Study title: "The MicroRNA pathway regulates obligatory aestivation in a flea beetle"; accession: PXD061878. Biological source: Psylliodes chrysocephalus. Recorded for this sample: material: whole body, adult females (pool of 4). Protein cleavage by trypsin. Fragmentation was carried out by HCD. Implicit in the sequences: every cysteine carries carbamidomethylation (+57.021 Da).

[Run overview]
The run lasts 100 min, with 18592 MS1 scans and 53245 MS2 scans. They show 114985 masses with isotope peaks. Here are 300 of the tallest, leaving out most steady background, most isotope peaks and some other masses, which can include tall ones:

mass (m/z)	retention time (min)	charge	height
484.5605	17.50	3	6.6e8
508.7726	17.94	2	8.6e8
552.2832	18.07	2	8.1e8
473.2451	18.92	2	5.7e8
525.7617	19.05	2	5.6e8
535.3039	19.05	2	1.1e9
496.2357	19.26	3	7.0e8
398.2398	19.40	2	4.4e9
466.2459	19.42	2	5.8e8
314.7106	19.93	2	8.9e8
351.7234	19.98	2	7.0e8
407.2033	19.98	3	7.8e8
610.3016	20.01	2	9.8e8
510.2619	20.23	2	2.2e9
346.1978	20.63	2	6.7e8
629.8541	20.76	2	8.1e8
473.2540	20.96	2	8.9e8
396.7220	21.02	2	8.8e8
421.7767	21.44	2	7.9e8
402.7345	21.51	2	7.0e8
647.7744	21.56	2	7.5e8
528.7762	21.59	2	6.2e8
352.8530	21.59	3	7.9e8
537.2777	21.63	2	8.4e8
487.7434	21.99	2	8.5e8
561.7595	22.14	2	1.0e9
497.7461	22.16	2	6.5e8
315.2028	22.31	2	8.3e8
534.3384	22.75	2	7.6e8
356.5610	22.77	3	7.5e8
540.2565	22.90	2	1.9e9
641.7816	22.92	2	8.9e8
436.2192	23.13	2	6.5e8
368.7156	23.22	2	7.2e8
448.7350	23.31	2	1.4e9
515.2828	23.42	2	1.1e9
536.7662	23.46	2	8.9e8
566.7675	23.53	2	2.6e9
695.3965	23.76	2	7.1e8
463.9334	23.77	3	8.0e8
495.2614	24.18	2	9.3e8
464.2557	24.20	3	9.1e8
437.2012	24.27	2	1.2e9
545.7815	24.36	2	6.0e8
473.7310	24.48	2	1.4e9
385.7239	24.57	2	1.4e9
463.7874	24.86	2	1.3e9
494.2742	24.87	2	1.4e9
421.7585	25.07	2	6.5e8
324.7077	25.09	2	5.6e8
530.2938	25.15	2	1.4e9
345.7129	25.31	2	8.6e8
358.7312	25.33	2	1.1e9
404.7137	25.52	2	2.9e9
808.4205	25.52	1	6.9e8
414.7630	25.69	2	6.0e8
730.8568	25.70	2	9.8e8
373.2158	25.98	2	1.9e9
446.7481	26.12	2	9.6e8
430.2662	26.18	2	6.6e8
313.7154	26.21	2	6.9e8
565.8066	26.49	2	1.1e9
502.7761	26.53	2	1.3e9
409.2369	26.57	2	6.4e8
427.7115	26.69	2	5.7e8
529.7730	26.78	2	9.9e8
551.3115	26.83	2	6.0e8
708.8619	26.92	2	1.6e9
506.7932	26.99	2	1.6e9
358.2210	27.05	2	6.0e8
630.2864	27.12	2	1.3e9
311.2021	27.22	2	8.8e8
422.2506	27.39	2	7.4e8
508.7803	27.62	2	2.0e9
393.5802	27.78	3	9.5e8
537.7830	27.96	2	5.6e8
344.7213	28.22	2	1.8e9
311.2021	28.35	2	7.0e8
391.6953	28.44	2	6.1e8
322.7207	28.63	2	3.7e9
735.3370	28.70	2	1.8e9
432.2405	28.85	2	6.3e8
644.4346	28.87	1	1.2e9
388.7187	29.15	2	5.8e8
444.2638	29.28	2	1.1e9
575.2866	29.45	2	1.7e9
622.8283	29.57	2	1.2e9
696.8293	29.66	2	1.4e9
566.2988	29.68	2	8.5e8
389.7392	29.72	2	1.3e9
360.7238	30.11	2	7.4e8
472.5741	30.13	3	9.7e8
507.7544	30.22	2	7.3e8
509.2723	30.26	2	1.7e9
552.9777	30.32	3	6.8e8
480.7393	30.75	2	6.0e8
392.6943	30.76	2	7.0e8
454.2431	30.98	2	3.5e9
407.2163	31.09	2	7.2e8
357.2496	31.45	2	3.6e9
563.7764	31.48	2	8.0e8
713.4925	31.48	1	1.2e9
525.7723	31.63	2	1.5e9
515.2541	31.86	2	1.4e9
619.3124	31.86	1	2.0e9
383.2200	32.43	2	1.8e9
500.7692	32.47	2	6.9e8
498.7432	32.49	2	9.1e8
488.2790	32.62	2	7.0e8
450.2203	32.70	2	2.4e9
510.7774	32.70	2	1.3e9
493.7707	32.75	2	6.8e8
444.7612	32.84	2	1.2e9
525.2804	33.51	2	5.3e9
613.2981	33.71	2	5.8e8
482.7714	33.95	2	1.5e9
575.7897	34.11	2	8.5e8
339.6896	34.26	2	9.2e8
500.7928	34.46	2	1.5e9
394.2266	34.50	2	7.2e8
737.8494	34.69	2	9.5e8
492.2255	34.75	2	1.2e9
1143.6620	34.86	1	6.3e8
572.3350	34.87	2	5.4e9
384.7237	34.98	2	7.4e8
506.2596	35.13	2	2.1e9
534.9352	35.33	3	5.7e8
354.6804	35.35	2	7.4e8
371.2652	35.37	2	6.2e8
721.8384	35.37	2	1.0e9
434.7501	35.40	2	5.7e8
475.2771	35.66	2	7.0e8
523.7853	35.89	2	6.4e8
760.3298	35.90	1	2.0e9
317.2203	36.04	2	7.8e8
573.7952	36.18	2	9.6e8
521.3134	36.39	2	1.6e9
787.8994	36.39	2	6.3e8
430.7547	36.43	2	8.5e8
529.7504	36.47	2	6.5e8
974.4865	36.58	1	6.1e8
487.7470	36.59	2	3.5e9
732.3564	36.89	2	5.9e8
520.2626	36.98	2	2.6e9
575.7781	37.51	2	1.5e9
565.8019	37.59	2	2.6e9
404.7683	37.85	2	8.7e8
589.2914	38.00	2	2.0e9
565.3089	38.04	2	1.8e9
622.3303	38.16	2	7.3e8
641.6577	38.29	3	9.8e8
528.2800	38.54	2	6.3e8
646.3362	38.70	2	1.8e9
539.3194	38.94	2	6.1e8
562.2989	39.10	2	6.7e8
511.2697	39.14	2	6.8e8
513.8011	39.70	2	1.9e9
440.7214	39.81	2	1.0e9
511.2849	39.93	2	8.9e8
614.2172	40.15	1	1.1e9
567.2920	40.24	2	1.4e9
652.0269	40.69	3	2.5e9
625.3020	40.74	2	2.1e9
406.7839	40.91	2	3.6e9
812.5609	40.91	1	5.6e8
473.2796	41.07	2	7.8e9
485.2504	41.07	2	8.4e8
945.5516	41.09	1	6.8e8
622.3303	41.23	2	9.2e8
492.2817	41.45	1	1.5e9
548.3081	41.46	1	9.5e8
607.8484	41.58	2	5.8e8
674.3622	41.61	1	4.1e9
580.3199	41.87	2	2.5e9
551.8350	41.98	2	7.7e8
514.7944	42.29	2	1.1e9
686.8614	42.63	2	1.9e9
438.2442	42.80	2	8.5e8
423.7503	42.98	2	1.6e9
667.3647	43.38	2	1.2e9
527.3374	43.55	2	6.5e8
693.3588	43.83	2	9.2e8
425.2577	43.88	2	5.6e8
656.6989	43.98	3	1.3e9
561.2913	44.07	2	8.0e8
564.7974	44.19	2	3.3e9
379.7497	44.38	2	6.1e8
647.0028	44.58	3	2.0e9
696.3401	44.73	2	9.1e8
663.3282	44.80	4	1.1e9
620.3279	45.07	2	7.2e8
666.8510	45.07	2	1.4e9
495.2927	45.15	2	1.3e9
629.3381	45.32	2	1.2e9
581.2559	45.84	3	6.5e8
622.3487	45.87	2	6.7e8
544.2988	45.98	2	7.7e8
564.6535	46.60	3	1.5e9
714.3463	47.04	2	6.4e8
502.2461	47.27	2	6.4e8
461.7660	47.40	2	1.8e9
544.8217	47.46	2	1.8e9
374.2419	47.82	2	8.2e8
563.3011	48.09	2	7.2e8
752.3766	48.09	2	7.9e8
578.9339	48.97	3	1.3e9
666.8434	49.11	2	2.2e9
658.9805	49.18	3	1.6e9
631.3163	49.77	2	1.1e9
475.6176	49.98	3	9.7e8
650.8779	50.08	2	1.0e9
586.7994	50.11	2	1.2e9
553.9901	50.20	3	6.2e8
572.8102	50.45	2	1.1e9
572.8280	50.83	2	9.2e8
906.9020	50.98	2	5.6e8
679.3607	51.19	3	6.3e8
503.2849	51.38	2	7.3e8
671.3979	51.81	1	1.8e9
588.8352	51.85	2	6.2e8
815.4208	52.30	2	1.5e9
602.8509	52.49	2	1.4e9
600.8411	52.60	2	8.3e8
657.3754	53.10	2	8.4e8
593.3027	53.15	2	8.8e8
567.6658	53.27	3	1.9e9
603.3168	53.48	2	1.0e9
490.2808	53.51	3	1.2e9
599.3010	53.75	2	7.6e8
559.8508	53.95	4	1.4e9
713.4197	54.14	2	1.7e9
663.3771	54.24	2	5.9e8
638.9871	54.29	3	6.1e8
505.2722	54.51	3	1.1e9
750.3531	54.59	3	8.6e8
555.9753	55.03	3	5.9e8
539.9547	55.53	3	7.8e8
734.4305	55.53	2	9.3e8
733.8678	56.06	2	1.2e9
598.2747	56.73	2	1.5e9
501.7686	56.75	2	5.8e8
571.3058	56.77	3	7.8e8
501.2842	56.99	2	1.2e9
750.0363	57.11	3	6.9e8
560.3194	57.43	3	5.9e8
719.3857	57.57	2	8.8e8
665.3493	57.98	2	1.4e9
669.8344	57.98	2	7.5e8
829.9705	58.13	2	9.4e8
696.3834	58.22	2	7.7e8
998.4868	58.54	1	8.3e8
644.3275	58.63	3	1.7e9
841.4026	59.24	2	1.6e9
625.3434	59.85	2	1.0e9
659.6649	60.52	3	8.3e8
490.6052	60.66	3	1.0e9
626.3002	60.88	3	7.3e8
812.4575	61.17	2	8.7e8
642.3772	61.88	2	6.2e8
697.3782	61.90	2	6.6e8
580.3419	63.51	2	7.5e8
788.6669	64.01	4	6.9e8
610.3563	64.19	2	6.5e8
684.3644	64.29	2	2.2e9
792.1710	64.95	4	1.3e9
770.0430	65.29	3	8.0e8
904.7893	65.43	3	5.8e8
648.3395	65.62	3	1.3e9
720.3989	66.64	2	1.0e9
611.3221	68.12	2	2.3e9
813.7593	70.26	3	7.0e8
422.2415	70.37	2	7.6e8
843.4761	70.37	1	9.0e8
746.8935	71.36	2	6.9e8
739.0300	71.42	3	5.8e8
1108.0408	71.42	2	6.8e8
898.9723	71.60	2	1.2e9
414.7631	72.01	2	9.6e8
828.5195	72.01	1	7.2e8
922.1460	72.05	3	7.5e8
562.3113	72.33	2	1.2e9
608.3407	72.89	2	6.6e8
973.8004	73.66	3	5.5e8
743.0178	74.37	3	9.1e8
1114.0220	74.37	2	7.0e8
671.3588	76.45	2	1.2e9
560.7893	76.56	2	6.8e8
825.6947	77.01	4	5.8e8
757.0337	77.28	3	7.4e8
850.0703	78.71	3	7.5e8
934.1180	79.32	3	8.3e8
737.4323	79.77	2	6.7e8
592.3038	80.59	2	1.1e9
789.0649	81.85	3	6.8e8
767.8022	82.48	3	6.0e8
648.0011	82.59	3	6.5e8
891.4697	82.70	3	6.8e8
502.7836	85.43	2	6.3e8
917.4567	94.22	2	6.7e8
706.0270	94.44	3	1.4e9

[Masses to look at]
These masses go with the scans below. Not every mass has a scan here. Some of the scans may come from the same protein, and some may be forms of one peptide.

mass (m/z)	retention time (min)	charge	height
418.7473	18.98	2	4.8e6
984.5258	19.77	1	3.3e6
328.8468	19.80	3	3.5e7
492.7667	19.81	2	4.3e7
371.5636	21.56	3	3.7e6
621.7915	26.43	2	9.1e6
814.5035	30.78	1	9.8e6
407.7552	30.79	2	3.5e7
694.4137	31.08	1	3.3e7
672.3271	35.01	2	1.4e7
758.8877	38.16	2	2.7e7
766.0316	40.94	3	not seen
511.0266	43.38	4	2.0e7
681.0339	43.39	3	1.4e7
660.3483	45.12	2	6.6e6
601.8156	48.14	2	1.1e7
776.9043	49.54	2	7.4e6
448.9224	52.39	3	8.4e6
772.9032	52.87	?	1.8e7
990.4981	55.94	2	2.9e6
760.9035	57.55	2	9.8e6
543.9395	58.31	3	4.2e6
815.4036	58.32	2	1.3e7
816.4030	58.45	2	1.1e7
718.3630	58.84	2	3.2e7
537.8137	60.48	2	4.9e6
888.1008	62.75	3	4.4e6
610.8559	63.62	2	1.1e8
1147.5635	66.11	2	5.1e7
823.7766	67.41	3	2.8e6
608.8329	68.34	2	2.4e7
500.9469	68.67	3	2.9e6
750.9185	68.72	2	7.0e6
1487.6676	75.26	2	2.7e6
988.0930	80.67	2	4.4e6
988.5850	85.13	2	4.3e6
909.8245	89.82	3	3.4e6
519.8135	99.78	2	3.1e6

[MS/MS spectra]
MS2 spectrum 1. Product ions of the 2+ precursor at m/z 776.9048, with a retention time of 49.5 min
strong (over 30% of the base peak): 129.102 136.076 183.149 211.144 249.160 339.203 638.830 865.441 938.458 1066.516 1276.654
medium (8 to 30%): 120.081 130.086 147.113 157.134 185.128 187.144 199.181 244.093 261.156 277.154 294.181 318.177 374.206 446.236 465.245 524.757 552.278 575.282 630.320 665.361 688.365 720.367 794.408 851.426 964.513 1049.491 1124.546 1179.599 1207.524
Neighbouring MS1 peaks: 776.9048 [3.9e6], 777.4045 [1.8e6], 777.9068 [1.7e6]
Peptide call: LYPIQSYLEQGNK [99%]
Source protein: Carboxylic ester hydrolase (PSYICH_LOCUS8688, A0A9P0CQY3)
Peak annotations: 129.102 y_1-H2O; 130.086 y_1-NH3; 136.076 imm(Y); 147.113 y_1; 183.149 int(PI-CO); 211.144 int(PI); 249.160 a_2; 261.156 y_2; 277.154 b_2; 318.177 y_3; 339.203 int(PIQ); 374.206 b_3; 446.236 y_4; 524.757 y_9-H2O^2; 575.282 y_5; 630.320 y_11-NH3^2; 638.830 y_11^2; 688.365 y_6; 720.367 y_12^2; 851.426 y_7; 865.441 b_7; 938.458 y_8; 1049.491 y_9-NH3; 1066.516 y_9; 1179.599 y_10; 1276.654 y_11
Apparently also in the isolation window: ALDQCVAELSGFNK, charge 2, m/z 776.38; its peaks: 185.128 b_2; 465.245 y_4; 552.278 y_5; 665.361 y_6; 794.408 y_7; 964.513 y_9; 1124.546 y_10

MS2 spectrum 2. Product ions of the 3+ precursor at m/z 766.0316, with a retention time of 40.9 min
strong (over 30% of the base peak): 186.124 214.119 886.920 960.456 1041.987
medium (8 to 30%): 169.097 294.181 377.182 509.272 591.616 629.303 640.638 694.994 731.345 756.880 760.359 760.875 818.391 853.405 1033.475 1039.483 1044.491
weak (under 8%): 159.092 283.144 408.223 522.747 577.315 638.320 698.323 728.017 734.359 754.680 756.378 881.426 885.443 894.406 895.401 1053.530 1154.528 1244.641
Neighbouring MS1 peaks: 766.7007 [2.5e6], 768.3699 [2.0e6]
Peptide call: NVYFHDRPIDWSQETNFK [99%]
Source protein: Carboxylic ester hydrolase (PSYICH_LOCUS8688, A0A9P0CQY3)
Peak annotations: 159.092 imm(W); 186.124 a_2; 214.119 b_2; 294.181 y_2; 377.182 b_3; 408.223 y_3; 509.272 y_4; 629.303 b_10^2; 638.320 y_5; 640.638 y_15^3; 694.994 y_16^3; 728.017 y_17^3; 760.359 parent-NH3^3; 760.875 y_12^2; 818.391 y_13^2; 853.405 y_7; 886.920 y_14^2; 894.406 b_14^2; 960.456 y_15^2; 1033.475 y_16-NH3^2; 1039.483 y_8; 1041.987 y_16^2

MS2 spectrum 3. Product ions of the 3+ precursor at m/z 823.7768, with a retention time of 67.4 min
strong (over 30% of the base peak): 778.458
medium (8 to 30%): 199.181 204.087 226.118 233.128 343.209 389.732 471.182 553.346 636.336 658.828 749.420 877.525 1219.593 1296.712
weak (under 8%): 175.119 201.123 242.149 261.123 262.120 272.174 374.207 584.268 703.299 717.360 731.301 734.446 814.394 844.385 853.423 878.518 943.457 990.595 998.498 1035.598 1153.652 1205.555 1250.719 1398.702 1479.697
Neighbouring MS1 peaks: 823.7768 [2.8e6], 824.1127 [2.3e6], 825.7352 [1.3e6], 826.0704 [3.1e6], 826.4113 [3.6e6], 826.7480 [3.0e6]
Peptide call: APQPEILPGSNDPYLVPQPIPAR [90%]
Source protein: Uncharacterized protein (PSYICH_LOCUS5185, A0A9P0CKU1)
Peak annotations: 175.119 y_1; 226.118 int(PQ); 233.128 int(PY-CO); 261.123 int(PY); 343.209 y_3; 374.207 int(PYL); 389.732 y_7^2; 471.182 int(PGSND); 553.346 y_5; 636.336 b_6; 749.420 b_7; 778.458 y_7; 877.525 y_8; 1219.593 b_12; 1250.719 y_11; 1479.697 b_14

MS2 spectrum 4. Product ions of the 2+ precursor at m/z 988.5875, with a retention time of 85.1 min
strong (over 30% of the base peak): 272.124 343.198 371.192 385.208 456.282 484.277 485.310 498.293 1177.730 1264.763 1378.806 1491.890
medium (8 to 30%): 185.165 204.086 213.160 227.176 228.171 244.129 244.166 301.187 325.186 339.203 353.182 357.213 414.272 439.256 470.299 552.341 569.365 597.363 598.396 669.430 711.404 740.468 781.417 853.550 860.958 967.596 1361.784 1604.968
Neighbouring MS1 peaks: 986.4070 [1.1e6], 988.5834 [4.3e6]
Peptide call: VN(+0.98)GVIINSPLNLAAIALGPK with an M+1 precursor [90%]
Source protein: Uncharacterized protein (PSYICH_LOCUS5185, A0A9P0CKU1)
Peak annotations: 185.165 int(VI-CO); 213.160 int(VI); 227.176 int(II); 244.129 a_3; 244.166 y_2; 272.124 b_3; 301.187 y_3; 325.186 int(PLN); 339.203 int(ALGP); 343.198 a_4; 353.182 b_4-H2O; 371.192 b_4; 385.208 int(N(+0.98)GVI); 414.272 y_4; 456.282 a_5; 484.277 b_5; 485.310 y_5; 569.365 a_6; 597.363 b_6; 598.396 y_6; 669.430 y_7; 711.404 b_7; 740.468 y_8; 781.417 b_8-NH3; 853.550 y_9; 967.596 y_10; 1177.730 y_12; 1264.763 y_13; 1361.784 y_14-NH3; 1378.806 y_14; 1491.890 y_15; 1604.968 y_16

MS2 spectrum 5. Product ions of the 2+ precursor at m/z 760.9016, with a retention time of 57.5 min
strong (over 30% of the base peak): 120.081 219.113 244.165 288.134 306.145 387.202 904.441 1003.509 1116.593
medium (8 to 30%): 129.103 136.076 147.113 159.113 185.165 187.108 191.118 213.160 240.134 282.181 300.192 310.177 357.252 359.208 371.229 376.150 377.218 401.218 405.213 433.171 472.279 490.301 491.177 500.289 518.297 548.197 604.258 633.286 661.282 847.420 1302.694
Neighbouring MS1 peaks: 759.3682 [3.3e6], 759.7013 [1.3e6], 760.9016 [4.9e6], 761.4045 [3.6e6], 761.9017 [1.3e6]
Peptide call: FASVIVGPYDDIPK [99%]
Source protein: Fumarylacetoacetase-like C-terminal domain-containing protein (PSYICH_LOCUS242, A0A9P0CI36)
Peak annotations: 120.081 imm(F); 129.103 y_1-H2O; 136.076 imm(Y); 147.113 y_1; 159.113 int(SV-CO); 185.165 int(VI-CO); 187.108 int(SV); 191.118 a_2; 213.160 int(VI); 219.113 b_2; 244.165 y_2; 282.181 int(SVI-H2O); 288.134 b_3-H2O; 300.192 int(SVI); 306.145 b_3; 357.252 y_3; 371.229 int(ASVI); 376.150 int(PYD); 377.218 a_4; 387.202 b_4-H2O; 405.213 b_4; 433.171 int(GPYD); 472.279 y_4; 490.301 a_5; 491.177 int(PYDD); 500.289 b_5-H2O; 518.297 b_5; 604.258 int(PYDDI); 847.420 y_7; 904.441 y_8; 1003.509 y_9; 1116.593 y_10; 1302.694 y_12

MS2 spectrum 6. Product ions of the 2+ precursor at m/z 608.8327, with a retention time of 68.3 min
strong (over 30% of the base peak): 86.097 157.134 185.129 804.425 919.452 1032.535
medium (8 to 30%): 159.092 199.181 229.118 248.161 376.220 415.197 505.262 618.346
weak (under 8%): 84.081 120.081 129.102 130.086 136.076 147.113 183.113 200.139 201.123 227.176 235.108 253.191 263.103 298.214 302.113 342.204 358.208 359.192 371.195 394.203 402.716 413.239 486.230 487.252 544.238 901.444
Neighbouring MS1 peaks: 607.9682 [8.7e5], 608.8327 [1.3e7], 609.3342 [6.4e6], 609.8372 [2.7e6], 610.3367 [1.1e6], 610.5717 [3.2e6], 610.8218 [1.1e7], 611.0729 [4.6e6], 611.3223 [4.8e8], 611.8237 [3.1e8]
Peptide call: ALLDWLEQTK [99%]
Source protein: Vacuolar protein sorting-associated protein VTA1-like protein (PSYICH_LOCUS6112, A0A9P0CR36)
Peak annotations: 84.081 imm(K-NH3); 86.097 imm(L/I); 129.102 y_1-H2O; 130.086 y_1-NH3; 147.113 y_1; 157.134 a_2; 159.092 imm(W); 185.129 b_2; 199.181 int(LL-CO); 201.123 int(LD-CO); 227.176 int(LL); 229.118 int(LD); 248.161 y_2; 298.214 b_3; 302.113 int(DW); 342.204 int(LLD); 358.208 y_3-H2O; 359.192 y_3-NH3; 371.195 int(LEQ); 376.220 y_3; 394.203 y_6-NH3^2; 402.716 y_6^2; 413.239 b_4; 415.197 int(LDW); 487.252 y_4-H2O; 505.262 y_4; 544.238 int(DWLE); 618.346 y_5; 804.425 y_6; 901.444 y_7-H2O; 919.452 y_7; 1032.535 y_8

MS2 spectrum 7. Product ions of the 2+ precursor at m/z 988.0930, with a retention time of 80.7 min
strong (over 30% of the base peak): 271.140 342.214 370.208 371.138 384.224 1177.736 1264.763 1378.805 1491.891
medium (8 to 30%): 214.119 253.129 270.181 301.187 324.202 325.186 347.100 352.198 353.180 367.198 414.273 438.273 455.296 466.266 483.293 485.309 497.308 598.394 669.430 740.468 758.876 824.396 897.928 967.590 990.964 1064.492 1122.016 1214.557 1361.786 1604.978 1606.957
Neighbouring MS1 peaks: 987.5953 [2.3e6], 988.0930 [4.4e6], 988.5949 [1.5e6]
Peptide call: VNGVIINSPLNLAAIALGPK with an M+1 precursor [98%]
Source protein: Uncharacterized protein (PSYICH_LOCUS5185, A0A9P0CKU1)
Peak annotations: 214.119 b_2; 253.129 b_3-H2O; 270.181 int(GVI); 271.140 b_3; 301.187 y_3; 325.186 int(PLN); 342.214 a_4; 352.198 b_4-H2O; 353.180 b_4-NH3; 370.208 b_4; 384.224 int(NGVI); 414.273 y_4; 438.273 int(PLNL); 455.296 a_5; 466.266 b_5-NH3; 483.293 b_5; 485.309 y_5; 598.394 y_6; 669.430 y_7; 740.468 y_8; 967.590 y_10; 1177.736 y_12; 1264.763 y_13; 1361.786 y_14-NH3; 1378.805 y_14; 1491.891 y_15; 1604.978 y_16

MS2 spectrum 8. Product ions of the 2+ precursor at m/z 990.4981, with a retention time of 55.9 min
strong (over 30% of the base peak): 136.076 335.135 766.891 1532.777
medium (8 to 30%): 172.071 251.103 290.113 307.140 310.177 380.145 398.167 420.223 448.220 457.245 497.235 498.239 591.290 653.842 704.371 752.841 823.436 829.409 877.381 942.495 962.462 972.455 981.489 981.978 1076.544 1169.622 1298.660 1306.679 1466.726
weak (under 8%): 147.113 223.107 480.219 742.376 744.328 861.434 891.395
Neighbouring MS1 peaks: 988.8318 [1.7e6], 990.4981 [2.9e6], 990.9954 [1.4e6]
Peptide call: GNYIPEHNIISGLDFYK [99%]
Source protein: Uncharacterized protein (PSYICH_LOCUS5185, A0A9P0CKU1)
Peak annotations: 136.076 imm(Y); 147.113 y_1; 172.071 b_2; 307.140 a_3; 310.177 y_2; 335.135 b_3; 420.223 a_4; 448.220 b_4; 457.245 y_3; 591.290 int(PEHNI); 653.842 y_11^2; 704.371 int(PEHNII); 742.376 y_6; 766.891 y_13^2; 823.436 y_14^2; 829.409 y_7; 942.495 y_8; 981.489 parent-H2O^2; 981.978 parent-NH3^2; 1169.622 y_10; 1306.679 y_11; 1532.777 y_13

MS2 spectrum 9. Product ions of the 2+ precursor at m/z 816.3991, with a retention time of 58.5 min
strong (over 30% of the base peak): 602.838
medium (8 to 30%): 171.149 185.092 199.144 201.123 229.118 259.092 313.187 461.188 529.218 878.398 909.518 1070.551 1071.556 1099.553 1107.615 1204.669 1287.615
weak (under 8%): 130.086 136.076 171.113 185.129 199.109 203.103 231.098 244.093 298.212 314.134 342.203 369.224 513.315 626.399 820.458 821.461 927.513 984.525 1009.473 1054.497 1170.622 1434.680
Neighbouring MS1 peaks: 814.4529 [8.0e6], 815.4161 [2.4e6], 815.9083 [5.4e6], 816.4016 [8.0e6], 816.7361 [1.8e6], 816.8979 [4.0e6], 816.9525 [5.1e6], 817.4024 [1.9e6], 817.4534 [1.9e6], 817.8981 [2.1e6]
Peptide call: TTEEVSYFANDILK with an M+2 precursor [65%] or TTEEVSYFAN(+0.98)DILK with an M+1 precursor [10%]
Either deamidation, or the instrument picked a heavier isotope.
Source protein: Carboxylic ester hydrolase (PSYICH_LOCUS8688, A0A9P0CQY3), if the peptide is right
Peak annotations under the best match: 130.086 y_1-NH3; 136.076 imm(Y); 185.092 b_2-H2O; 203.103 b_2; 314.134 b_3-H2O; 461.188 b_4; 820.458 y_7; 821.461 y_7 iso1; 1070.551 y_9; 1071.556 y_9 iso1

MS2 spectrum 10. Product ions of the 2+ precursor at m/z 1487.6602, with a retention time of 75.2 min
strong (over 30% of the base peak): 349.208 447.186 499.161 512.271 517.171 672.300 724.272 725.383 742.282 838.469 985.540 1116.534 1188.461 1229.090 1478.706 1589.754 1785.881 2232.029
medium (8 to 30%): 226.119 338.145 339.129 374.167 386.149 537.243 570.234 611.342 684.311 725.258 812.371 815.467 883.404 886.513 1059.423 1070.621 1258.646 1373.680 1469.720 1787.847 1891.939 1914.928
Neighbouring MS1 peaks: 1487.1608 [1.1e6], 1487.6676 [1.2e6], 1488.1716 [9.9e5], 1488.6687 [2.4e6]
Peptide call: DGPSCPQPGYEPVSEDCLFLNVYTTK with an M+1 precursor [90%]
Source protein: Carboxylic ester hydrolase (PSYICH_LOCUS8688, A0A9P0CQY3)
Peak annotations: 226.119 int(PQ); 339.129 b_4-H2O; 349.208 y_3; 386.149 int(CPQ); 447.186 int(PGYE); 499.161 b_5-H2O; 512.271 y_4; 517.171 b_5; 570.234 int(PSCPQ); 611.342 y_5; 672.300 int(PQPGYE); 724.272 b_7-H2O; 725.258 b_7-NH3; 725.383 y_6; 742.282 b_7; 838.469 y_7; 985.540 y_8; 1059.423 b_10; 1116.534 y_19^2; 1188.461 b_11; 1229.090 y_21^2; 1258.646 y_10; 1373.680 y_11; 1589.754 y_13; 1785.881 y_15; 1914.928 y_16; 2232.029 y_19

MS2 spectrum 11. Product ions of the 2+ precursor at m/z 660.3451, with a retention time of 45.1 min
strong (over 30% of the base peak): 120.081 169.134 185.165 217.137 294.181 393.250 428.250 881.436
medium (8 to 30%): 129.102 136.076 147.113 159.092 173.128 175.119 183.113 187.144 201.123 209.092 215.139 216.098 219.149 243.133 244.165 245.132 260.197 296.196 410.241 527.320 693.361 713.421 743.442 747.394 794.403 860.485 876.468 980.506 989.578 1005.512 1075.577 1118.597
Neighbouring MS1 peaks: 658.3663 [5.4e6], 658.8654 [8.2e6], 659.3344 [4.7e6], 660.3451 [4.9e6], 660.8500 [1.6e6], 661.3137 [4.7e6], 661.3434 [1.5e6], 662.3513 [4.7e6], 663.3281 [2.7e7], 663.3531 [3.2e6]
Peptide call: EPLVSTNFGDLK [99%]
Source protein: Carboxylic ester hydrolase (PSYICH_LOCUS8688, A0A9P0CQY3)
Peak annotations: 120.081 imm(F); 129.102 y_1-H2O; 147.113 y_1; 209.092 b_2-H2O; 260.197 y_2; 693.361 y_6; 794.403 y_7; 881.436 y_8; 980.506 y_9; 1075.577 y_10-H2O
Apparently also in the isolation window: IMNTFSVVPSPK, charge 2, m/z 660.35; its peaks: 244.165 y_2; 245.132 b_2; 428.250 y_4; 527.320 y_5; 713.421 y_7; 860.485 y_8

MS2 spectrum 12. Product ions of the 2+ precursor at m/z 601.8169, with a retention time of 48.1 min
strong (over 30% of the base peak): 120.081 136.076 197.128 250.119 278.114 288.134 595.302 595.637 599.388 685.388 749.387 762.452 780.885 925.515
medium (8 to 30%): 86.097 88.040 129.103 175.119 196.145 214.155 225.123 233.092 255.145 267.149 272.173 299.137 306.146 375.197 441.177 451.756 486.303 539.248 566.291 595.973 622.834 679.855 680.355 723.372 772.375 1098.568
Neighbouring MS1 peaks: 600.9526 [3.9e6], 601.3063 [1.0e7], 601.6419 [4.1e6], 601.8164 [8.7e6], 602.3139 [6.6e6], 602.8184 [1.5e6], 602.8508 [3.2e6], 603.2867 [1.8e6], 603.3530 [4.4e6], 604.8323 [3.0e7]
Peptide call: NYYYLTLPR [99%]
Source protein: Uncharacterized protein (PSYICH_LOCUS5185, A0A9P0CKU1)
Peak annotations: 86.097 imm(L/I); 136.076 imm(Y); 175.119 y_1; 250.119 a_2; 255.145 y_2-NH3; 272.173 y_2; 278.114 b_2; 441.177 b_3; 486.303 y_4; 599.388 y_5; 762.452 y_6; 925.515 y_7

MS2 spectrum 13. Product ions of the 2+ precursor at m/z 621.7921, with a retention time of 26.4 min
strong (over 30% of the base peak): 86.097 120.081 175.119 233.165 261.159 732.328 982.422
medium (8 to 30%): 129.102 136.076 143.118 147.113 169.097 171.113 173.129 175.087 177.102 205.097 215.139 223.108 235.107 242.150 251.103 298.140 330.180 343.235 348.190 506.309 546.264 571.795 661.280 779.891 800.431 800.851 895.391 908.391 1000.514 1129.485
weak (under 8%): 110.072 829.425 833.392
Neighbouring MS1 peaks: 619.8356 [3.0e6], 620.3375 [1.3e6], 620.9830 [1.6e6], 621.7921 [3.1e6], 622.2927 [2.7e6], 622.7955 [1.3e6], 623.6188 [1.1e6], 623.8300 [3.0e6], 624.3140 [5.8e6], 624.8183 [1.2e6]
Peptide call: LFSYADQQDR [99%]
Source protein: Vacuolar protein sorting-associated protein VTA1-like protein (PSYICH_LOCUS6112, A0A9P0CR36)
Peak annotations: 86.097 imm(L/I); 120.081 imm(F); 136.076 imm(Y); 175.119 y_1; 223.108 int(SY-CO); 233.165 a_2; 235.107 int(FS); 251.103 int(SY); 261.159 b_2; 330.180 b_3-H2O; 348.190 b_3; 546.264 y_4; 732.328 y_6; 895.391 y_7; 982.422 y_8; 1129.485 y_9

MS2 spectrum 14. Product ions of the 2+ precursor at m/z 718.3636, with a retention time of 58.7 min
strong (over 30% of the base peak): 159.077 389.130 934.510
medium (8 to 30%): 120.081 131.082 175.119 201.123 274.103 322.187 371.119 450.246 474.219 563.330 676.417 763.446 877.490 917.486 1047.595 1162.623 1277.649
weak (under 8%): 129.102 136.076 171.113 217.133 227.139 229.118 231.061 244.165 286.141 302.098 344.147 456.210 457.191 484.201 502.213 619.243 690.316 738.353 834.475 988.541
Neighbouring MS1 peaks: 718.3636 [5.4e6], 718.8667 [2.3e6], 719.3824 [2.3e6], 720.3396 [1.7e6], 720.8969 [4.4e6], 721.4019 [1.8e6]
Peptide call: SADDLGNSLLQFR [99%]
Source protein: Carboxylic ester hydrolase (PSYICH_LOCUS8688, A0A9P0CQY3)
Peak annotations: 120.081 imm(F); 131.082 a_2; 159.077 b_2; 171.113 int(LG); 175.119 y_1; 201.123 int(SL); 229.118 int(DL); 231.061 int(DD); 274.103 b_3; 286.141 int(DLG); 302.098 int(ADD); 322.187 y_2; 344.147 int(DDL); 371.119 b_4-H2O; 389.130 b_4; 450.246 y_3; 474.219 a_5; 484.201 b_5-H2O; 502.213 b_5; 563.330 y_4; 676.417 y_5; 763.446 y_6; 877.490 y_7; 917.486 y_8-NH3; 934.510 y_8; 1047.595 y_9; 1162.623 y_10; 1277.649 y_11

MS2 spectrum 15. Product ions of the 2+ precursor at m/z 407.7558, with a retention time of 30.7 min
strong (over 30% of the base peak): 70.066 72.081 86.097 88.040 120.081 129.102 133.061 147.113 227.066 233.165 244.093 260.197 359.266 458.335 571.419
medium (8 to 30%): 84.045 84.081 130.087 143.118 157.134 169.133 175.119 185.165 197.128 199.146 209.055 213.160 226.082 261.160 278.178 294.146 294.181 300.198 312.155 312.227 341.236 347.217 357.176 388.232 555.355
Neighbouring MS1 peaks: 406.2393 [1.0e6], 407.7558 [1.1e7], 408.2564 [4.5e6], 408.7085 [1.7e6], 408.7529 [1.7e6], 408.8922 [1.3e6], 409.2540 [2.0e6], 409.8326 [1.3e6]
Peptide call: DQIVVLK [90%]
Source protein: Carboxylic ester hydrolase (PSYICH_LOCUS8688, A0A9P0CQY3)
Peak annotations: 72.081 imm(V); 84.045 imm(Q-NH3); 84.081 imm(K-NH3); 86.097 imm(L/I); 88.040 a_1; 129.102 y_1-H2O; 130.087 y_1-NH3; 147.113 y_1; 185.165 int(IV-CO); 199.146 int(VV); 213.160 int(IV); 226.082 b_2-H2O; 227.066 b_2-NH3; 244.093 b_2; 260.197 y_2; 312.227 int(IVV); 357.176 b_3; 359.266 y_3; 458.335 y_4; 571.419 y_5

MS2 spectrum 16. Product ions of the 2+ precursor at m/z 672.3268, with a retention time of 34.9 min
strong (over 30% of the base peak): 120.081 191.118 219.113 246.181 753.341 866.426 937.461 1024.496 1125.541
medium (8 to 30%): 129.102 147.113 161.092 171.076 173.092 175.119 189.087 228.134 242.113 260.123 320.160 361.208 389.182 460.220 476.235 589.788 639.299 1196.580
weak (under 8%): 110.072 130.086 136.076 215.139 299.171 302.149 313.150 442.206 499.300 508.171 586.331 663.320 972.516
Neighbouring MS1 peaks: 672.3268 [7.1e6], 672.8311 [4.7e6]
Peptide call: FATSALNYDDVK [99%]
Source protein: Vacuolar protein sorting-associated protein VTA1-like protein (PSYICH_LOCUS6112, A0A9P0CR36)
Peak annotations: 120.081 imm(F); 129.102 y_1-H2O; 130.086 y_1-NH3; 136.076 imm(Y); 147.113 y_1; 161.092 int(TS-CO); 171.076 int(TS-H2O); 173.092 int(AT); 189.087 int(TS); 191.118 a_2; 219.113 b_2; 228.134 int(LN); 242.113 int(ATS-H2O); 246.181 y_2; 260.123 int(ATS); 299.171 int(ALN); 302.149 b_3-H2O; 320.160 b_3; 361.208 y_3; 389.182 b_4-H2O; 460.220 b_5-H2O; 476.235 y_4; 508.171 int(NYDD); 589.788 y_11-H2O^2; 639.299 y_5; 663.320 parent-H2O^2; 753.341 y_6; 866.426 y_7; 937.461 y_8; 1024.496 y_9; 1125.541 y_10; 1196.580 y_11

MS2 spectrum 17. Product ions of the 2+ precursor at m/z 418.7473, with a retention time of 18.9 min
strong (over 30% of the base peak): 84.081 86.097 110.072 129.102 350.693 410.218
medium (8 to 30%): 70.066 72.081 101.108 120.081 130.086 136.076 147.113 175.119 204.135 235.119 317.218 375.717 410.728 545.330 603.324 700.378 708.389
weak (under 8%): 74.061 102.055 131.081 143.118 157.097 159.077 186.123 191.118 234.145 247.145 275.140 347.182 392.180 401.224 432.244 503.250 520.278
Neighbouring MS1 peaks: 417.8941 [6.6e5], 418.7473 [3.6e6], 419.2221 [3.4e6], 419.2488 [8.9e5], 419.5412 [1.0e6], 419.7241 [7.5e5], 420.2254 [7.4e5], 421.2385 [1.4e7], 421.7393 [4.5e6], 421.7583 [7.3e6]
Peptide call: KYLDIGK [99%]
Source protein: Carboxylic ester hydrolase (PSYICH_LOCUS8688, A0A9P0CQY3)
Peak annotations: 84.081 imm(K-NH3); 86.097 imm(L/I); 101.108 a_1; 129.102 y_1-H2O; 130.086 y_1-NH3; 136.076 imm(Y); 147.113 y_1; 186.123 y_2-H2O; 204.135 y_2; 275.140 b_2-NH3; 317.218 y_3; 392.180 int(YLD); 432.244 y_4; 503.250 b_4-NH3; 520.278 b_4; 545.330 y_5; 708.389 y_6

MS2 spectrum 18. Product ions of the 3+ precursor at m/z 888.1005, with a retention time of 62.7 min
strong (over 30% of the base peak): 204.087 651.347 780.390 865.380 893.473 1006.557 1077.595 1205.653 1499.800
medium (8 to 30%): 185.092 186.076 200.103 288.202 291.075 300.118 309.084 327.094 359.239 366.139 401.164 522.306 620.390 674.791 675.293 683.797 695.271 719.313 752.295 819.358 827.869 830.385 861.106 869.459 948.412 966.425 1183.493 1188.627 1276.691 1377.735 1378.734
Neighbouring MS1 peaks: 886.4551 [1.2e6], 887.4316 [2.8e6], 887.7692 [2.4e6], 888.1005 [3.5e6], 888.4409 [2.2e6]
Peptide call: ANHENEGITSETTAQALIEEYALR with an M+2 precursor [99%]
Source protein: Vacuolar protein sorting-associated protein VTA1-like protein (PSYICH_LOCUS6112, A0A9P0CR36)
Peak annotations: 200.103 int(AQ); 288.202 y_2; 359.239 y_3; 522.306 y_4; 651.347 y_5; 683.797 b_13-H2O^2; 695.271 b_6; 719.313 b_14-H2O^2; 752.295 b_7; 780.390 y_6; 819.358 b_16-NH3^2; 827.869 b_16^2; 865.380 b_8; 893.473 y_7; 948.412 b_9-H2O; 966.425 b_9; 1006.557 y_8; 1077.595 y_9; 1188.627 y_10-NH3; 1205.653 y_10; 1276.691 y_11; 1377.735 y_12; 1378.734 y_12 iso1

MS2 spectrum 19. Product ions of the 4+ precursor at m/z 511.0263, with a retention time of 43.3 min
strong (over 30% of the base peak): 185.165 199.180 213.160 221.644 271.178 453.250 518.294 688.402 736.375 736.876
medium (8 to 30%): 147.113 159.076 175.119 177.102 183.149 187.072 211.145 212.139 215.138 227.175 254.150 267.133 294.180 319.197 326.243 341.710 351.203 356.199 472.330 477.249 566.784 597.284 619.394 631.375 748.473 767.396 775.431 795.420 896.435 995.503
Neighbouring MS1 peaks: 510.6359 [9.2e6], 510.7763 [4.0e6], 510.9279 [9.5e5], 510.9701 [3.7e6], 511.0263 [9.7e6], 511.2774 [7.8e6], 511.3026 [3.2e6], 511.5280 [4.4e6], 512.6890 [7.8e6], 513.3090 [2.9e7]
Peptide call: FKPPVPIEHVEGIYDATK with an M+1 precursor [90%]
Source protein: Carboxylic ester hydrolase (PSYICH_LOCUS8688, A0A9P0CQY3)
Peak annotations: 147.113 y_1; 294.180 int(PPV); 319.197 y_3; 356.199 b_3-NH3; 453.250 b_4-NH3; 566.784 y_10^2; 597.284 y_5; 736.375 y_13^2; 736.876 y_13^2 iso1; 767.396 y_7; 795.420 b_14-NH3^2; 896.435 y_8; 995.503 y_9

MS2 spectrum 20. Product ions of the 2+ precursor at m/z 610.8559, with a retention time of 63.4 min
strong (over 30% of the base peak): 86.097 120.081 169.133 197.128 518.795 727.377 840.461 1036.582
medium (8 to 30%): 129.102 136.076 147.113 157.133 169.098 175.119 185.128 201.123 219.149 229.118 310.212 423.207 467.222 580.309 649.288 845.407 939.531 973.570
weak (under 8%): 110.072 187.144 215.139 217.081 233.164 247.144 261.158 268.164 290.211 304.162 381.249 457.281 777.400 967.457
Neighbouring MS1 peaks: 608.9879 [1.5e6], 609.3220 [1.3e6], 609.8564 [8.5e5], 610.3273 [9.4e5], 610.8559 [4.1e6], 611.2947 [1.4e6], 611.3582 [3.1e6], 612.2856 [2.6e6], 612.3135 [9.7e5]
Peptide call: IAPVLFLYER [99%]
Source protein: Carboxylic ester hydrolase (PSYICH_LOCUS8688, A0A9P0CQY3)
Peak annotations: 86.097 imm(L/I); 120.081 imm(F); 136.076 imm(Y); 157.133 a_2; 169.098 int(AP); 169.133 int(PV-CO); 175.119 y_1; 185.128 b_2; 197.128 int(PV); 233.164 int(LF-CO); 261.158 int(LF); 268.164 int(APV); 304.162 y_2; 310.212 int(PVL); 381.249 b_4; 457.281 int(PVLF); 467.222 y_3; 518.795 y_8^2; 580.309 y_4; 727.377 y_5; 840.461 y_6; 939.531 y_7; 1036.582 y_8

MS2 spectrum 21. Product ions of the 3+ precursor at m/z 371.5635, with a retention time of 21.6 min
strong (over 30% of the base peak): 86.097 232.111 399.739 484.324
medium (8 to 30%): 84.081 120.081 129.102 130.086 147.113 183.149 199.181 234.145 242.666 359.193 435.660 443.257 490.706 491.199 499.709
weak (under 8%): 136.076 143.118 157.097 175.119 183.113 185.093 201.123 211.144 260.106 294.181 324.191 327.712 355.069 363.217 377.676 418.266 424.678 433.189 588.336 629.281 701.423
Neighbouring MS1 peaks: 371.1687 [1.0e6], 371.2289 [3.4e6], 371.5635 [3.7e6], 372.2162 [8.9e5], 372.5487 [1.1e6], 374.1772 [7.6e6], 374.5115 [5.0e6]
Peptide call: LLSPITKPDK with an M+1 precursor [99%]
Source protein: Fumarylacetoacetase-like C-terminal domain-containing protein (PSYICH_LOCUS242, A0A9P0CI36)
Peak annotations: 84.081 imm(K-NH3); 86.097 imm(L/I); 129.102 y_1-H2O; 130.086 y_1-NH3; 147.113 y_1; 157.097 int(SP-CO); 183.113 int(LS-H2O); 183.149 int(PI-CO); 185.093 int(SP); 199.181 a_2; 201.123 int(LS); 211.144 int(PI); 359.193 y_3; 399.739 y_7^2; 443.257 y_8^2; 588.336 y_5; 701.423 y_6

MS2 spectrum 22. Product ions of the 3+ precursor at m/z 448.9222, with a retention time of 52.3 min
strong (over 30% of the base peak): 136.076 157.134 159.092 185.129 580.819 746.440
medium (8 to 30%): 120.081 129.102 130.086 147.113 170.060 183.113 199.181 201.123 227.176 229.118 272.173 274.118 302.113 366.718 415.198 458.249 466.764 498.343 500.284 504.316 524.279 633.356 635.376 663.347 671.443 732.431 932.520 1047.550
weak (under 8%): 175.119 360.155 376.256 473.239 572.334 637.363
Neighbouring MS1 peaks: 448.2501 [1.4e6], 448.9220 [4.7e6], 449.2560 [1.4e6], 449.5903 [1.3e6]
Relative to scan 6, the neutral mass is about 128.09 Da heavier. Recurring here: scan 6's b_2 and y_1. Moved by the same mass: scan 6's y_2 to 376.256 (y_3 here), y_3 to 504.316 (y_4 here), y_4 to 633.356 (y_5 here), y_5 to 746.440 (y_6 here), y_6 to 932.520 (y_7 here).
Peptide call: ALLDWLEQTKK [99%]
Source protein: Vacuolar protein sorting-associated protein VTA1-like protein (PSYICH_LOCUS6112, A0A9P0CR36)
Peak annotations: 129.102 y_1-H2O; 130.086 y_1-NH3; 147.113 y_1; 157.134 a_2; 159.092 imm(W); 185.129 b_2; 199.181 int(LL-CO); 201.123 int(LD-CO); 227.176 int(LL); 229.118 int(LD); 274.118 int(DW-CO); 302.113 int(DW); 376.256 y_3; 415.198 int(LDW); 458.249 y_7-NH3^2; 466.764 y_7^2; 504.316 y_4; 524.279 y_8^2; 580.819 y_9^2; 633.356 y_5; 637.363 y_10^2; 746.440 y_6; 932.520 y_7; 1047.550 y_8

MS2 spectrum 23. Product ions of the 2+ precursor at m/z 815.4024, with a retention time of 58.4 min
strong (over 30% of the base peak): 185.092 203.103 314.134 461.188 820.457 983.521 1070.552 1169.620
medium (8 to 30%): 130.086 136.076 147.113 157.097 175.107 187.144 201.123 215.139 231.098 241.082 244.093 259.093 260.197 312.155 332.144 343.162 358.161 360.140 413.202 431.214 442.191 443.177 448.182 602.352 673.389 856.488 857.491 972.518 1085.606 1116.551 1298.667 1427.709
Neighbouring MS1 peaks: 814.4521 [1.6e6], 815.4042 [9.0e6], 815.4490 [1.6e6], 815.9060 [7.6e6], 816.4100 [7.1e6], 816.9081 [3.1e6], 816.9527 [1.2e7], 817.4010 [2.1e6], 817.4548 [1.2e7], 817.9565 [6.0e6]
Peptide call: TTEEVSYFANDILK [99%]
Source protein: Carboxylic ester hydrolase (PSYICH_LOCUS8688, A0A9P0CQY3)
Peak annotations: 130.086 y_1-NH3; 136.076 imm(Y); 147.113 y_1; 175.107 a_2; 185.092 b_2-H2O; 203.103 b_2; 231.098 int(TE); 241.082 int(EE-H2O); 259.093 int(EE); 260.197 y_2; 314.134 b_3-H2O; 332.144 b_3; 343.162 int(NDI); 358.161 int(EEV); 360.140 int(TEE); 443.177 b_4-H2O; 448.182 int(FAND); 461.188 b_4; 602.352 y_5; 673.389 y_6; 820.457 y_7; 983.521 y_8; 1070.552 y_9; 1169.620 y_10; 1298.667 y_11; 1427.709 y_12

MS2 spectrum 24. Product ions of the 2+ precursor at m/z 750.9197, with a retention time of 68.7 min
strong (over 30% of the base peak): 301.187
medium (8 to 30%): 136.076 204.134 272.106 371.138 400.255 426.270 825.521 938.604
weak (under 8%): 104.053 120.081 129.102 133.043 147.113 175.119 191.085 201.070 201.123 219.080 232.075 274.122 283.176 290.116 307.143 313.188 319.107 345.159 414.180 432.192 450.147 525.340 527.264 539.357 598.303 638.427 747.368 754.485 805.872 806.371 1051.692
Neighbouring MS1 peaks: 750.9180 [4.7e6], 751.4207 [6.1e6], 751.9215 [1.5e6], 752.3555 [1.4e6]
Peptide call: MSACLLALQLVPGK [99%]
Source protein: Vacuolar protein sorting-associated protein VTA1-like protein (PSYICH_LOCUS6112, A0A9P0CR36)
Peak annotations: 104.053 imm(M); 129.102 y_1-H2O; 133.043 imm(C(cam)); 147.113 y_1; 191.085 a_2; 201.070 b_2-H2O; 204.134 y_2; 219.080 b_2; 232.075 int(AC); 272.106 b_3-H2O; 274.122 int(CL); 283.176 y_3-H2O; 290.116 b_3; 301.187 y_3; 313.188 int(ALQ); 319.107 int(SAC); 345.159 int(ACL); 400.255 y_4; 426.270 int(LALQ); 432.192 int(SACL); 450.147 b_4; 754.485 y_7; 825.521 y_8; 938.604 y_9; 1051.692 y_10

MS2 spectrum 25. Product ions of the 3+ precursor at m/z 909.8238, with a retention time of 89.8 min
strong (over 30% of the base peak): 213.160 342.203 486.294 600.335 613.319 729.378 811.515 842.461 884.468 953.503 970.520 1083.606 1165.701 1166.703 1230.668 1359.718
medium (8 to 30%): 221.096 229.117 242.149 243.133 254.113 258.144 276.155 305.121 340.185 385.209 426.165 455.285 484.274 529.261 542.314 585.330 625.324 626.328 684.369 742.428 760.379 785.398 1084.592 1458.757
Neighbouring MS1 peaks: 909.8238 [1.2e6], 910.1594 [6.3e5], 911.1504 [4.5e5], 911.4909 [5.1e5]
Peptide call: VIEISAN(+0.98)GVPSSLVEFLQIENPLEK with an M+1 precursor [90%]
Source protein: Fumarylacetoacetase-like C-terminal domain-containing protein (PSYICH_LOCUS242, A0A9P0CI36)
Peak annotations: 213.160 b_2; 229.117 int(VE); 242.149 int(LQ); 243.133 int(IE); 258.144 y_2-H2O; 276.155 y_2; 340.185 int(PLE); 342.203 b_3; 385.209 int(PSSL); 455.285 b_4; 484.274 int(LQIE); 486.294 y_4; 542.314 b_5; 600.335 y_5; 613.319 int(PSSLVE); 729.378 y_6; 785.398 b_8; 842.461 y_7; 884.468 b_9; 953.503 y_8-NH3; 970.520 y_8; 1083.606 y_9; 1230.668 y_10; 1359.718 y_11

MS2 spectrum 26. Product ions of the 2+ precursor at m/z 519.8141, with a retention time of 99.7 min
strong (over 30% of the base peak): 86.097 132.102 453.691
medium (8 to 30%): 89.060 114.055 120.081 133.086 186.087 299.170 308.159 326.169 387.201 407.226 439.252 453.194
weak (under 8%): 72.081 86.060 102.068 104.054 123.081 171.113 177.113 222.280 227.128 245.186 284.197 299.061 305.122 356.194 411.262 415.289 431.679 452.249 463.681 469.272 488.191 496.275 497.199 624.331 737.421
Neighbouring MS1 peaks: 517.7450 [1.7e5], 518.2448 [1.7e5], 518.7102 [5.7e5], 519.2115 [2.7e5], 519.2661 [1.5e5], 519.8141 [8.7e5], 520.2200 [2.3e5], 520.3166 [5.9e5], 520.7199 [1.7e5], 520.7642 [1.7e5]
Peptide call: (-17.03)-QTLLGQLGLI [99%]
Source protein: GRIP domain-containing protein (PSYICH_LOCUS10100, A0A9P0D2L2)
Peak annotations: 86.097 imm(L/I); 132.102 y_1; 171.113 int(LG); 186.087 int(GQ); 245.186 y_2; 284.197 y_3-H2O; 299.170 int(LGQ); 308.159 b_3-H2O; 326.169 b_3; 356.194 int(GQLG); 415.289 y_4; 439.252 b_4; 496.275 b_5; 624.331 b_6; 737.421 b_7

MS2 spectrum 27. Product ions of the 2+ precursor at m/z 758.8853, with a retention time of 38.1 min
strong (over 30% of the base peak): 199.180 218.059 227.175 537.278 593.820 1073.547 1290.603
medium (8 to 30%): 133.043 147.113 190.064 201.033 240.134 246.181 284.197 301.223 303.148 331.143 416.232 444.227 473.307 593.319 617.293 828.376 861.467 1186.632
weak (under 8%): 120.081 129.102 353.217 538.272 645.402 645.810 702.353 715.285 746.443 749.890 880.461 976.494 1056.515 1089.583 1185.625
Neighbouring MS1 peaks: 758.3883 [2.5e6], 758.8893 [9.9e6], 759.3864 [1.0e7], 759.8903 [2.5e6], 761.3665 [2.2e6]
Peptide call: ILGCPDDTTANIVK [99%]
Source protein: Carboxylic ester hydrolase (PSYICH_LOCUS8688, A0A9P0CQY3)
Peak annotations: 129.102 y_1-H2O; 133.043 imm(C(cam)); 147.113 y_1; 190.064 int(GC-CO); 199.180 a_2; 218.059 int(GC); 227.175 b_2; 246.181 y_2; 284.197 b_3; 331.143 int(LGC); 416.232 a_4; 444.227 b_4; 473.307 y_4; 537.278 y_10^2; 617.293 y_11^2; 746.443 y_7; 861.467 y_8; 976.494 y_9; 1056.515 y_10-NH3; 1073.547 y_10; 1290.603 y_12

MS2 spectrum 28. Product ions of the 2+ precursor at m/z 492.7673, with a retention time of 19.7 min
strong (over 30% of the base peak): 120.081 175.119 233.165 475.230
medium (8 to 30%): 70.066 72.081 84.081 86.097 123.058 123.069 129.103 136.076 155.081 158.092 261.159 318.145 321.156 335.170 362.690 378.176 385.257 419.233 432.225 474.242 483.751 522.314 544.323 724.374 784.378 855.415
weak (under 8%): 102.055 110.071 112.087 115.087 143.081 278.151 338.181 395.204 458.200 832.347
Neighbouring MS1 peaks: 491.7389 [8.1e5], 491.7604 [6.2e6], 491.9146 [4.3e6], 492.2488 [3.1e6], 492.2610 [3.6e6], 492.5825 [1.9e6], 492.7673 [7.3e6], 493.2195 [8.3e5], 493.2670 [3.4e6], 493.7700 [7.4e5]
Peptide call: FLSDHPIR [90%] or FIERTYR [5%]
Another sequence also explains some of the peaks.
Source protein: Carboxylic ester hydrolase (PSYICH_LOCUS8688, A0A9P0CQY3)
Peak annotations under the best match: 70.066 imm(P); 86.097 imm(L/I); 110.071 imm(H); 112.087 imm(R-NH3); 120.081 imm(F); 158.092 y_1-NH3; 175.119 y_1; 233.165 a_2; 261.159 b_2; 362.690 y_6^2; 385.257 y_3; 419.233 y_7^2; 522.314 y_4; 724.374 y_6

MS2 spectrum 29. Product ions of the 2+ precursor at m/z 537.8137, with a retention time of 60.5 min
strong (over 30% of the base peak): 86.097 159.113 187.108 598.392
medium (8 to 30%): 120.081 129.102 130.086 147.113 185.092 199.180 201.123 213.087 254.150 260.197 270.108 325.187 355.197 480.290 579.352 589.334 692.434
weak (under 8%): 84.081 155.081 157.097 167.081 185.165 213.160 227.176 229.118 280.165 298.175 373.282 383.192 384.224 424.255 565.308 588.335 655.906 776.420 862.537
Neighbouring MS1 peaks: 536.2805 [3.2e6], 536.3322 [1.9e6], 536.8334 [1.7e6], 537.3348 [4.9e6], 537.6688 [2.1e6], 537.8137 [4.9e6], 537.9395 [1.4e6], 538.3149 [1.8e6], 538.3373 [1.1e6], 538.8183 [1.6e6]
Peptide call: DPGIIVFSVK [99%]
Source protein: Uncharacterized protein (PSYICH_LOCUS5185, A0A9P0CKU1)
Peak annotations: 84.081 imm(K-NH3); 86.097 imm(L/I); 120.081 imm(F); 129.102 y_1-H2O; 130.086 y_1-NH3; 147.113 y_1; 185.092 a_2; 213.087 b_2; 270.108 b_3; 355.197 a_4; 383.192 b_4; 579.352 y_5; 692.434 y_6; 862.537 y_8

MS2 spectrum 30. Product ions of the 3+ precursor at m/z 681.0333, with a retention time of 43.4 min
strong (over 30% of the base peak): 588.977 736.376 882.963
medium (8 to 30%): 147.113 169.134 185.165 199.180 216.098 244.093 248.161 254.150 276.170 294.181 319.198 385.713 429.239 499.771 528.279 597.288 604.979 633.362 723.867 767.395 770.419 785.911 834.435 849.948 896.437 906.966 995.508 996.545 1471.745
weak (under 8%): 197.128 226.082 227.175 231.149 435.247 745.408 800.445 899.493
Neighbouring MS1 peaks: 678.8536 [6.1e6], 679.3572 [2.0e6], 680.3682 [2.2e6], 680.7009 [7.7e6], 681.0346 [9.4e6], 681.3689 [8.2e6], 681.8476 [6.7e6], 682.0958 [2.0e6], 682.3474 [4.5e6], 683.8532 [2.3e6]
Peptide call: FKPPVPIEHVEGIYDATK with an M+1 precursor [99%]
Source protein: Carboxylic ester hydrolase (PSYICH_LOCUS8688, A0A9P0CQY3)
Peak annotations: 147.113 y_1; 169.134 int(PV-CO); 197.128 int(PV); 248.161 y_2; 276.170 b_2; 294.181 int(PPV); 319.198 y_3; 588.977 y_16^3; 597.288 y_5; 633.362 int(PPVPIE); 736.376 y_13^2; 767.395 y_7; 785.911 y_14^2; 834.435 y_15^2; 882.963 y_16^2; 896.437 y_8; 995.508 y_9; 1471.745 y_13

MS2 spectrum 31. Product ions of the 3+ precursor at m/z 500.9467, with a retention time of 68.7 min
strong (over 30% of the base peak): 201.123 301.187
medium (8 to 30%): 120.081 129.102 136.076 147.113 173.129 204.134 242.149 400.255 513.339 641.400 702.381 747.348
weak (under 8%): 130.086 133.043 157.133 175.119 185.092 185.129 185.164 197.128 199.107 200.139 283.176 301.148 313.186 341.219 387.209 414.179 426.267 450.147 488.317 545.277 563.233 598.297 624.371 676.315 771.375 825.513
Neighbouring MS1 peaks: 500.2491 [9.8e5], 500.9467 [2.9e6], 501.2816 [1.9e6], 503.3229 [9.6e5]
The same neutral mass as scan 24, at another charge and at about the same time. Recurring here: scan 24's b_4, y_1, y_2, y_3, y_4 and y_8.
Peptide call: MSACLLALQLVPGK [99%]
Source protein: Vacuolar protein sorting-associated protein VTA1-like protein (PSYICH_LOCUS6112, A0A9P0CR36)
Peak annotations: 129.102 y_1-H2O; 130.086 y_1-NH3; 133.043 imm(C(cam)); 147.113 y_1; 157.133 int(LA-CO); 185.129 int(LA); 197.128 int(VP); 204.134 y_2; 242.149 int(LQ); 283.176 y_3-H2O; 301.187 y_3; 313.186 int(ALQ); 341.219 int(QLV); 387.209 int(CLL); 400.255 y_4; 426.267 int(LALQ); 450.147 b_4; 513.339 y_5; 563.233 b_5; 624.371 y_6-NH3; 641.400 y_6; 676.315 b_6; 747.348 b_7; 825.513 y_8

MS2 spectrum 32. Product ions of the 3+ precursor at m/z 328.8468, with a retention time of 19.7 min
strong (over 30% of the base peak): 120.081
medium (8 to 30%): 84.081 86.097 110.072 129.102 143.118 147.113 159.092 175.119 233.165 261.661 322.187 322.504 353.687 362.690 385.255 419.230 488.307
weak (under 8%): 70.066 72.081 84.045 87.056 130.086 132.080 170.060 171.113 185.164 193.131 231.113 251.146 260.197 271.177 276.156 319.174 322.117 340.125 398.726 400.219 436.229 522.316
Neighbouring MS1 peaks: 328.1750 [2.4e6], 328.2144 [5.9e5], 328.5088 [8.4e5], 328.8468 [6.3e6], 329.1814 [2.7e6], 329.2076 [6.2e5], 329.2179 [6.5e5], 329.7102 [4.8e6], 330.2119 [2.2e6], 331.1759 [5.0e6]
The same neutral mass as scan 28, in a different charge state and at about the same time. Recurring here: that scan's y_1, y_3, y_4, y_6^2 and y_7^2.
Peptide call: FLSDHPIR [99%]
Source protein: Carboxylic ester hydrolase (PSYICH_LOCUS8688, A0A9P0CQY3)
Peak annotations: 70.066 imm(P); 86.097 imm(L/I); 110.072 imm(H); 120.081 imm(F); 175.119 y_1; 193.131 y_3^2; 233.165 a_2; 261.661 y_4^2; 271.177 y_2-NH3; 319.174 y_5^2; 322.117 int(SDH-H2O); 340.125 int(SDH); 353.687 y_6-H2O^2; 362.690 y_6^2; 385.255 y_3; 419.230 y_7^2; 522.316 y_4

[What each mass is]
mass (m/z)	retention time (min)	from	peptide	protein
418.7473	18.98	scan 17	KYLDIGK	Carboxylic ester hydrolase (A0A9P0CQY3)
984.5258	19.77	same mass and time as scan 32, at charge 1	FLSDHPIR	Carboxylic ester hydrolase (A0A9P0CQY3)
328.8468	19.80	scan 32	FLSDHPIR	Carboxylic ester hydrolase (A0A9P0CQY3)
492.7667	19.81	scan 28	FLSDHPIR	Carboxylic ester hydrolase (A0A9P0CQY3)
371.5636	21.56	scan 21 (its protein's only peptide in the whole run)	LLSPITKPDK with an M+1 precursor	Fumarylacetoacetase-like C-terminal domain-containing protein (A0A9P0CI36) (rests on one peptide)
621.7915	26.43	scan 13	LFSYADQQDR	Vacuolar protein sorting-associated protein VTA1-like protein (A0A9P0CR36)
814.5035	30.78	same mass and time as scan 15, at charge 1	DQIVVLK	Carboxylic ester hydrolase (A0A9P0CQY3)
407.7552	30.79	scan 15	DQIVVLK	Carboxylic ester hydrolase (A0A9P0CQY3)
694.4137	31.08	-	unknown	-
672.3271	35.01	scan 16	FATSALNYDDVK	Vacuolar protein sorting-associated protein VTA1-like protein (A0A9P0CR36)
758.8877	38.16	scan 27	ILGCPDDTTANIVK	Carboxylic ester hydrolase (A0A9P0CQY3)
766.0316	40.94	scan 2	NVYFHDRPIDWSQETNFK	Carboxylic ester hydrolase (A0A9P0CQY3)
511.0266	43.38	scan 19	FKPPVPIEHVEGIYDATK with an M+1 precursor	Carboxylic ester hydrolase (A0A9P0CQY3)
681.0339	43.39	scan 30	FKPPVPIEHVEGIYDATK with an M+1 precursor	Carboxylic ester hydrolase (A0A9P0CQY3)
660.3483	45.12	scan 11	EPLVSTNFGDLK	Carboxylic ester hydrolase (A0A9P0CQY3)
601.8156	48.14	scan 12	NYYYLTLPR	Uncharacterized protein (A0A9P0CKU1)
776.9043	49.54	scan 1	LYPIQSYLEQGNK	Carboxylic ester hydrolase (A0A9P0CQY3)
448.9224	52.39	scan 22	ALLDWLEQTKK	Vacuolar protein sorting-associated protein VTA1-like protein (A0A9P0CR36)
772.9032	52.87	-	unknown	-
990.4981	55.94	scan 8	GNYIPEHNIISGLDFYK	Uncharacterized protein (A0A9P0CKU1)
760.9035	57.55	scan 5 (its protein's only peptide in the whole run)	FASVIVGPYDDIPK	Fumarylacetoacetase-like C-terminal domain-containing protein (A0A9P0CI36) (rests on one peptide)
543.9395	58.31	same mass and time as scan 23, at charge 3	TTEEVSYFANDILK	Carboxylic ester hydrolase (A0A9P0CQY3)
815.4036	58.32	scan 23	TTEEVSYFANDILK	Carboxylic ester hydrolase (A0A9P0CQY3)
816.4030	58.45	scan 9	TTEEVSYFANDILK with an M+2 precursor (uncertain)	Carboxylic ester hydrolase (A0A9P0CQY3), if the peptide is right
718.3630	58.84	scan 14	SADDLGNSLLQFR	Carboxylic ester hydrolase (A0A9P0CQY3)
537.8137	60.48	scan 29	DPGIIVFSVK	Uncharacterized protein (A0A9P0CKU1)
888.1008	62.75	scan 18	ANHENEGITSETTAQALIEEYALR with an M+2 precursor	Vacuolar protein sorting-associated protein VTA1-like protein (A0A9P0CR36)
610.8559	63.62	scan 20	IAPVLFLYER	Carboxylic ester hydrolase (A0A9P0CQY3)
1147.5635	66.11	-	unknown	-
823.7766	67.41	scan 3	APQPEILPGSNDPYLVPQPIPAR	Uncharacterized protein (A0A9P0CKU1)
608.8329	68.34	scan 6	ALLDWLEQTK	Vacuolar protein sorting-associated protein VTA1-like protein (A0A9P0CR36)
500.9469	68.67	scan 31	MSACLLALQLVPGK	Vacuolar protein sorting-associated protein VTA1-like protein (A0A9P0CR36)
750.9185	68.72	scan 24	MSACLLALQLVPGK	Vacuolar protein sorting-associated protein VTA1-like protein (A0A9P0CR36)
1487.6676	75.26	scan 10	DGPSCPQPGYEPVSEDCLFLNVYTTK with an M+1 precursor	Carboxylic ester hydrolase (A0A9P0CQY3)
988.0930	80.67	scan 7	VNGVIINSPLNLAAIALGPK with an M+1 precursor	Uncharacterized protein (A0A9P0CKU1)
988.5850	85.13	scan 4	VN(+0.98)GVIINSPLNLAAIALGPK with an M+1 precursor	Uncharacterized protein (A0A9P0CKU1)
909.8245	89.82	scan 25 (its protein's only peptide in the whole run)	VIEISAN(+0.98)GVPSSLVEFLQIENPLEK with an M+1 precursor	Fumarylacetoacetase-like C-terminal domain-containing protein (A0A9P0CI36) (rests on one peptide)
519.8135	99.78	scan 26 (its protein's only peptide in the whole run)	(-17.03)-QTLLGQLGLI	GRIP domain-containing protein (A0A9P0D2L2) (rests on one peptide)

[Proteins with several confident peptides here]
- Scans 1, 2, 10, 11, 14, 15, 17, 19, 20, 23, 27, 28, 30 and 32: 12 peptides of Carboxylic ester hydrolase (PSYICH_LOCUS8688, A0A9P0CQY3). These scans cover residues 36-47, 77-120, 191-197, 268-281, 287-299, 322-329, 346-359, 374-383, 397-414, 536-542 and 561-573 of its 575 residues. Scan 9 may belong here too.
- Scans 3, 4, 7, 8, 12 and 29: 5 peptides of Uncharacterized protein (PSYICH_LOCUS5185, A0A9P0CKU1). These scans cover residues 47-72, 199-208, 232-251 and 427-449 of its 580 residues.
- Scans 5, 21 and 25: 3 peptides of Fumarylacetoacetase-like C-terminal domain-containing protein (PSYICH_LOCUS242, A0A9P0CI36). These scans cover residues 40-64, 83-92 and 121-134 of its 298 residues.
- Scans 6, 13, 16, 18, 22, 24 and 31: 6 peptides of Vacuolar protein sorting-associated protein VTA1-like protein (PSYICH_LOCUS6112, A0A9P0CR36). These scans cover residues 37-50, 61-105 and 307-318 of its 337 residues.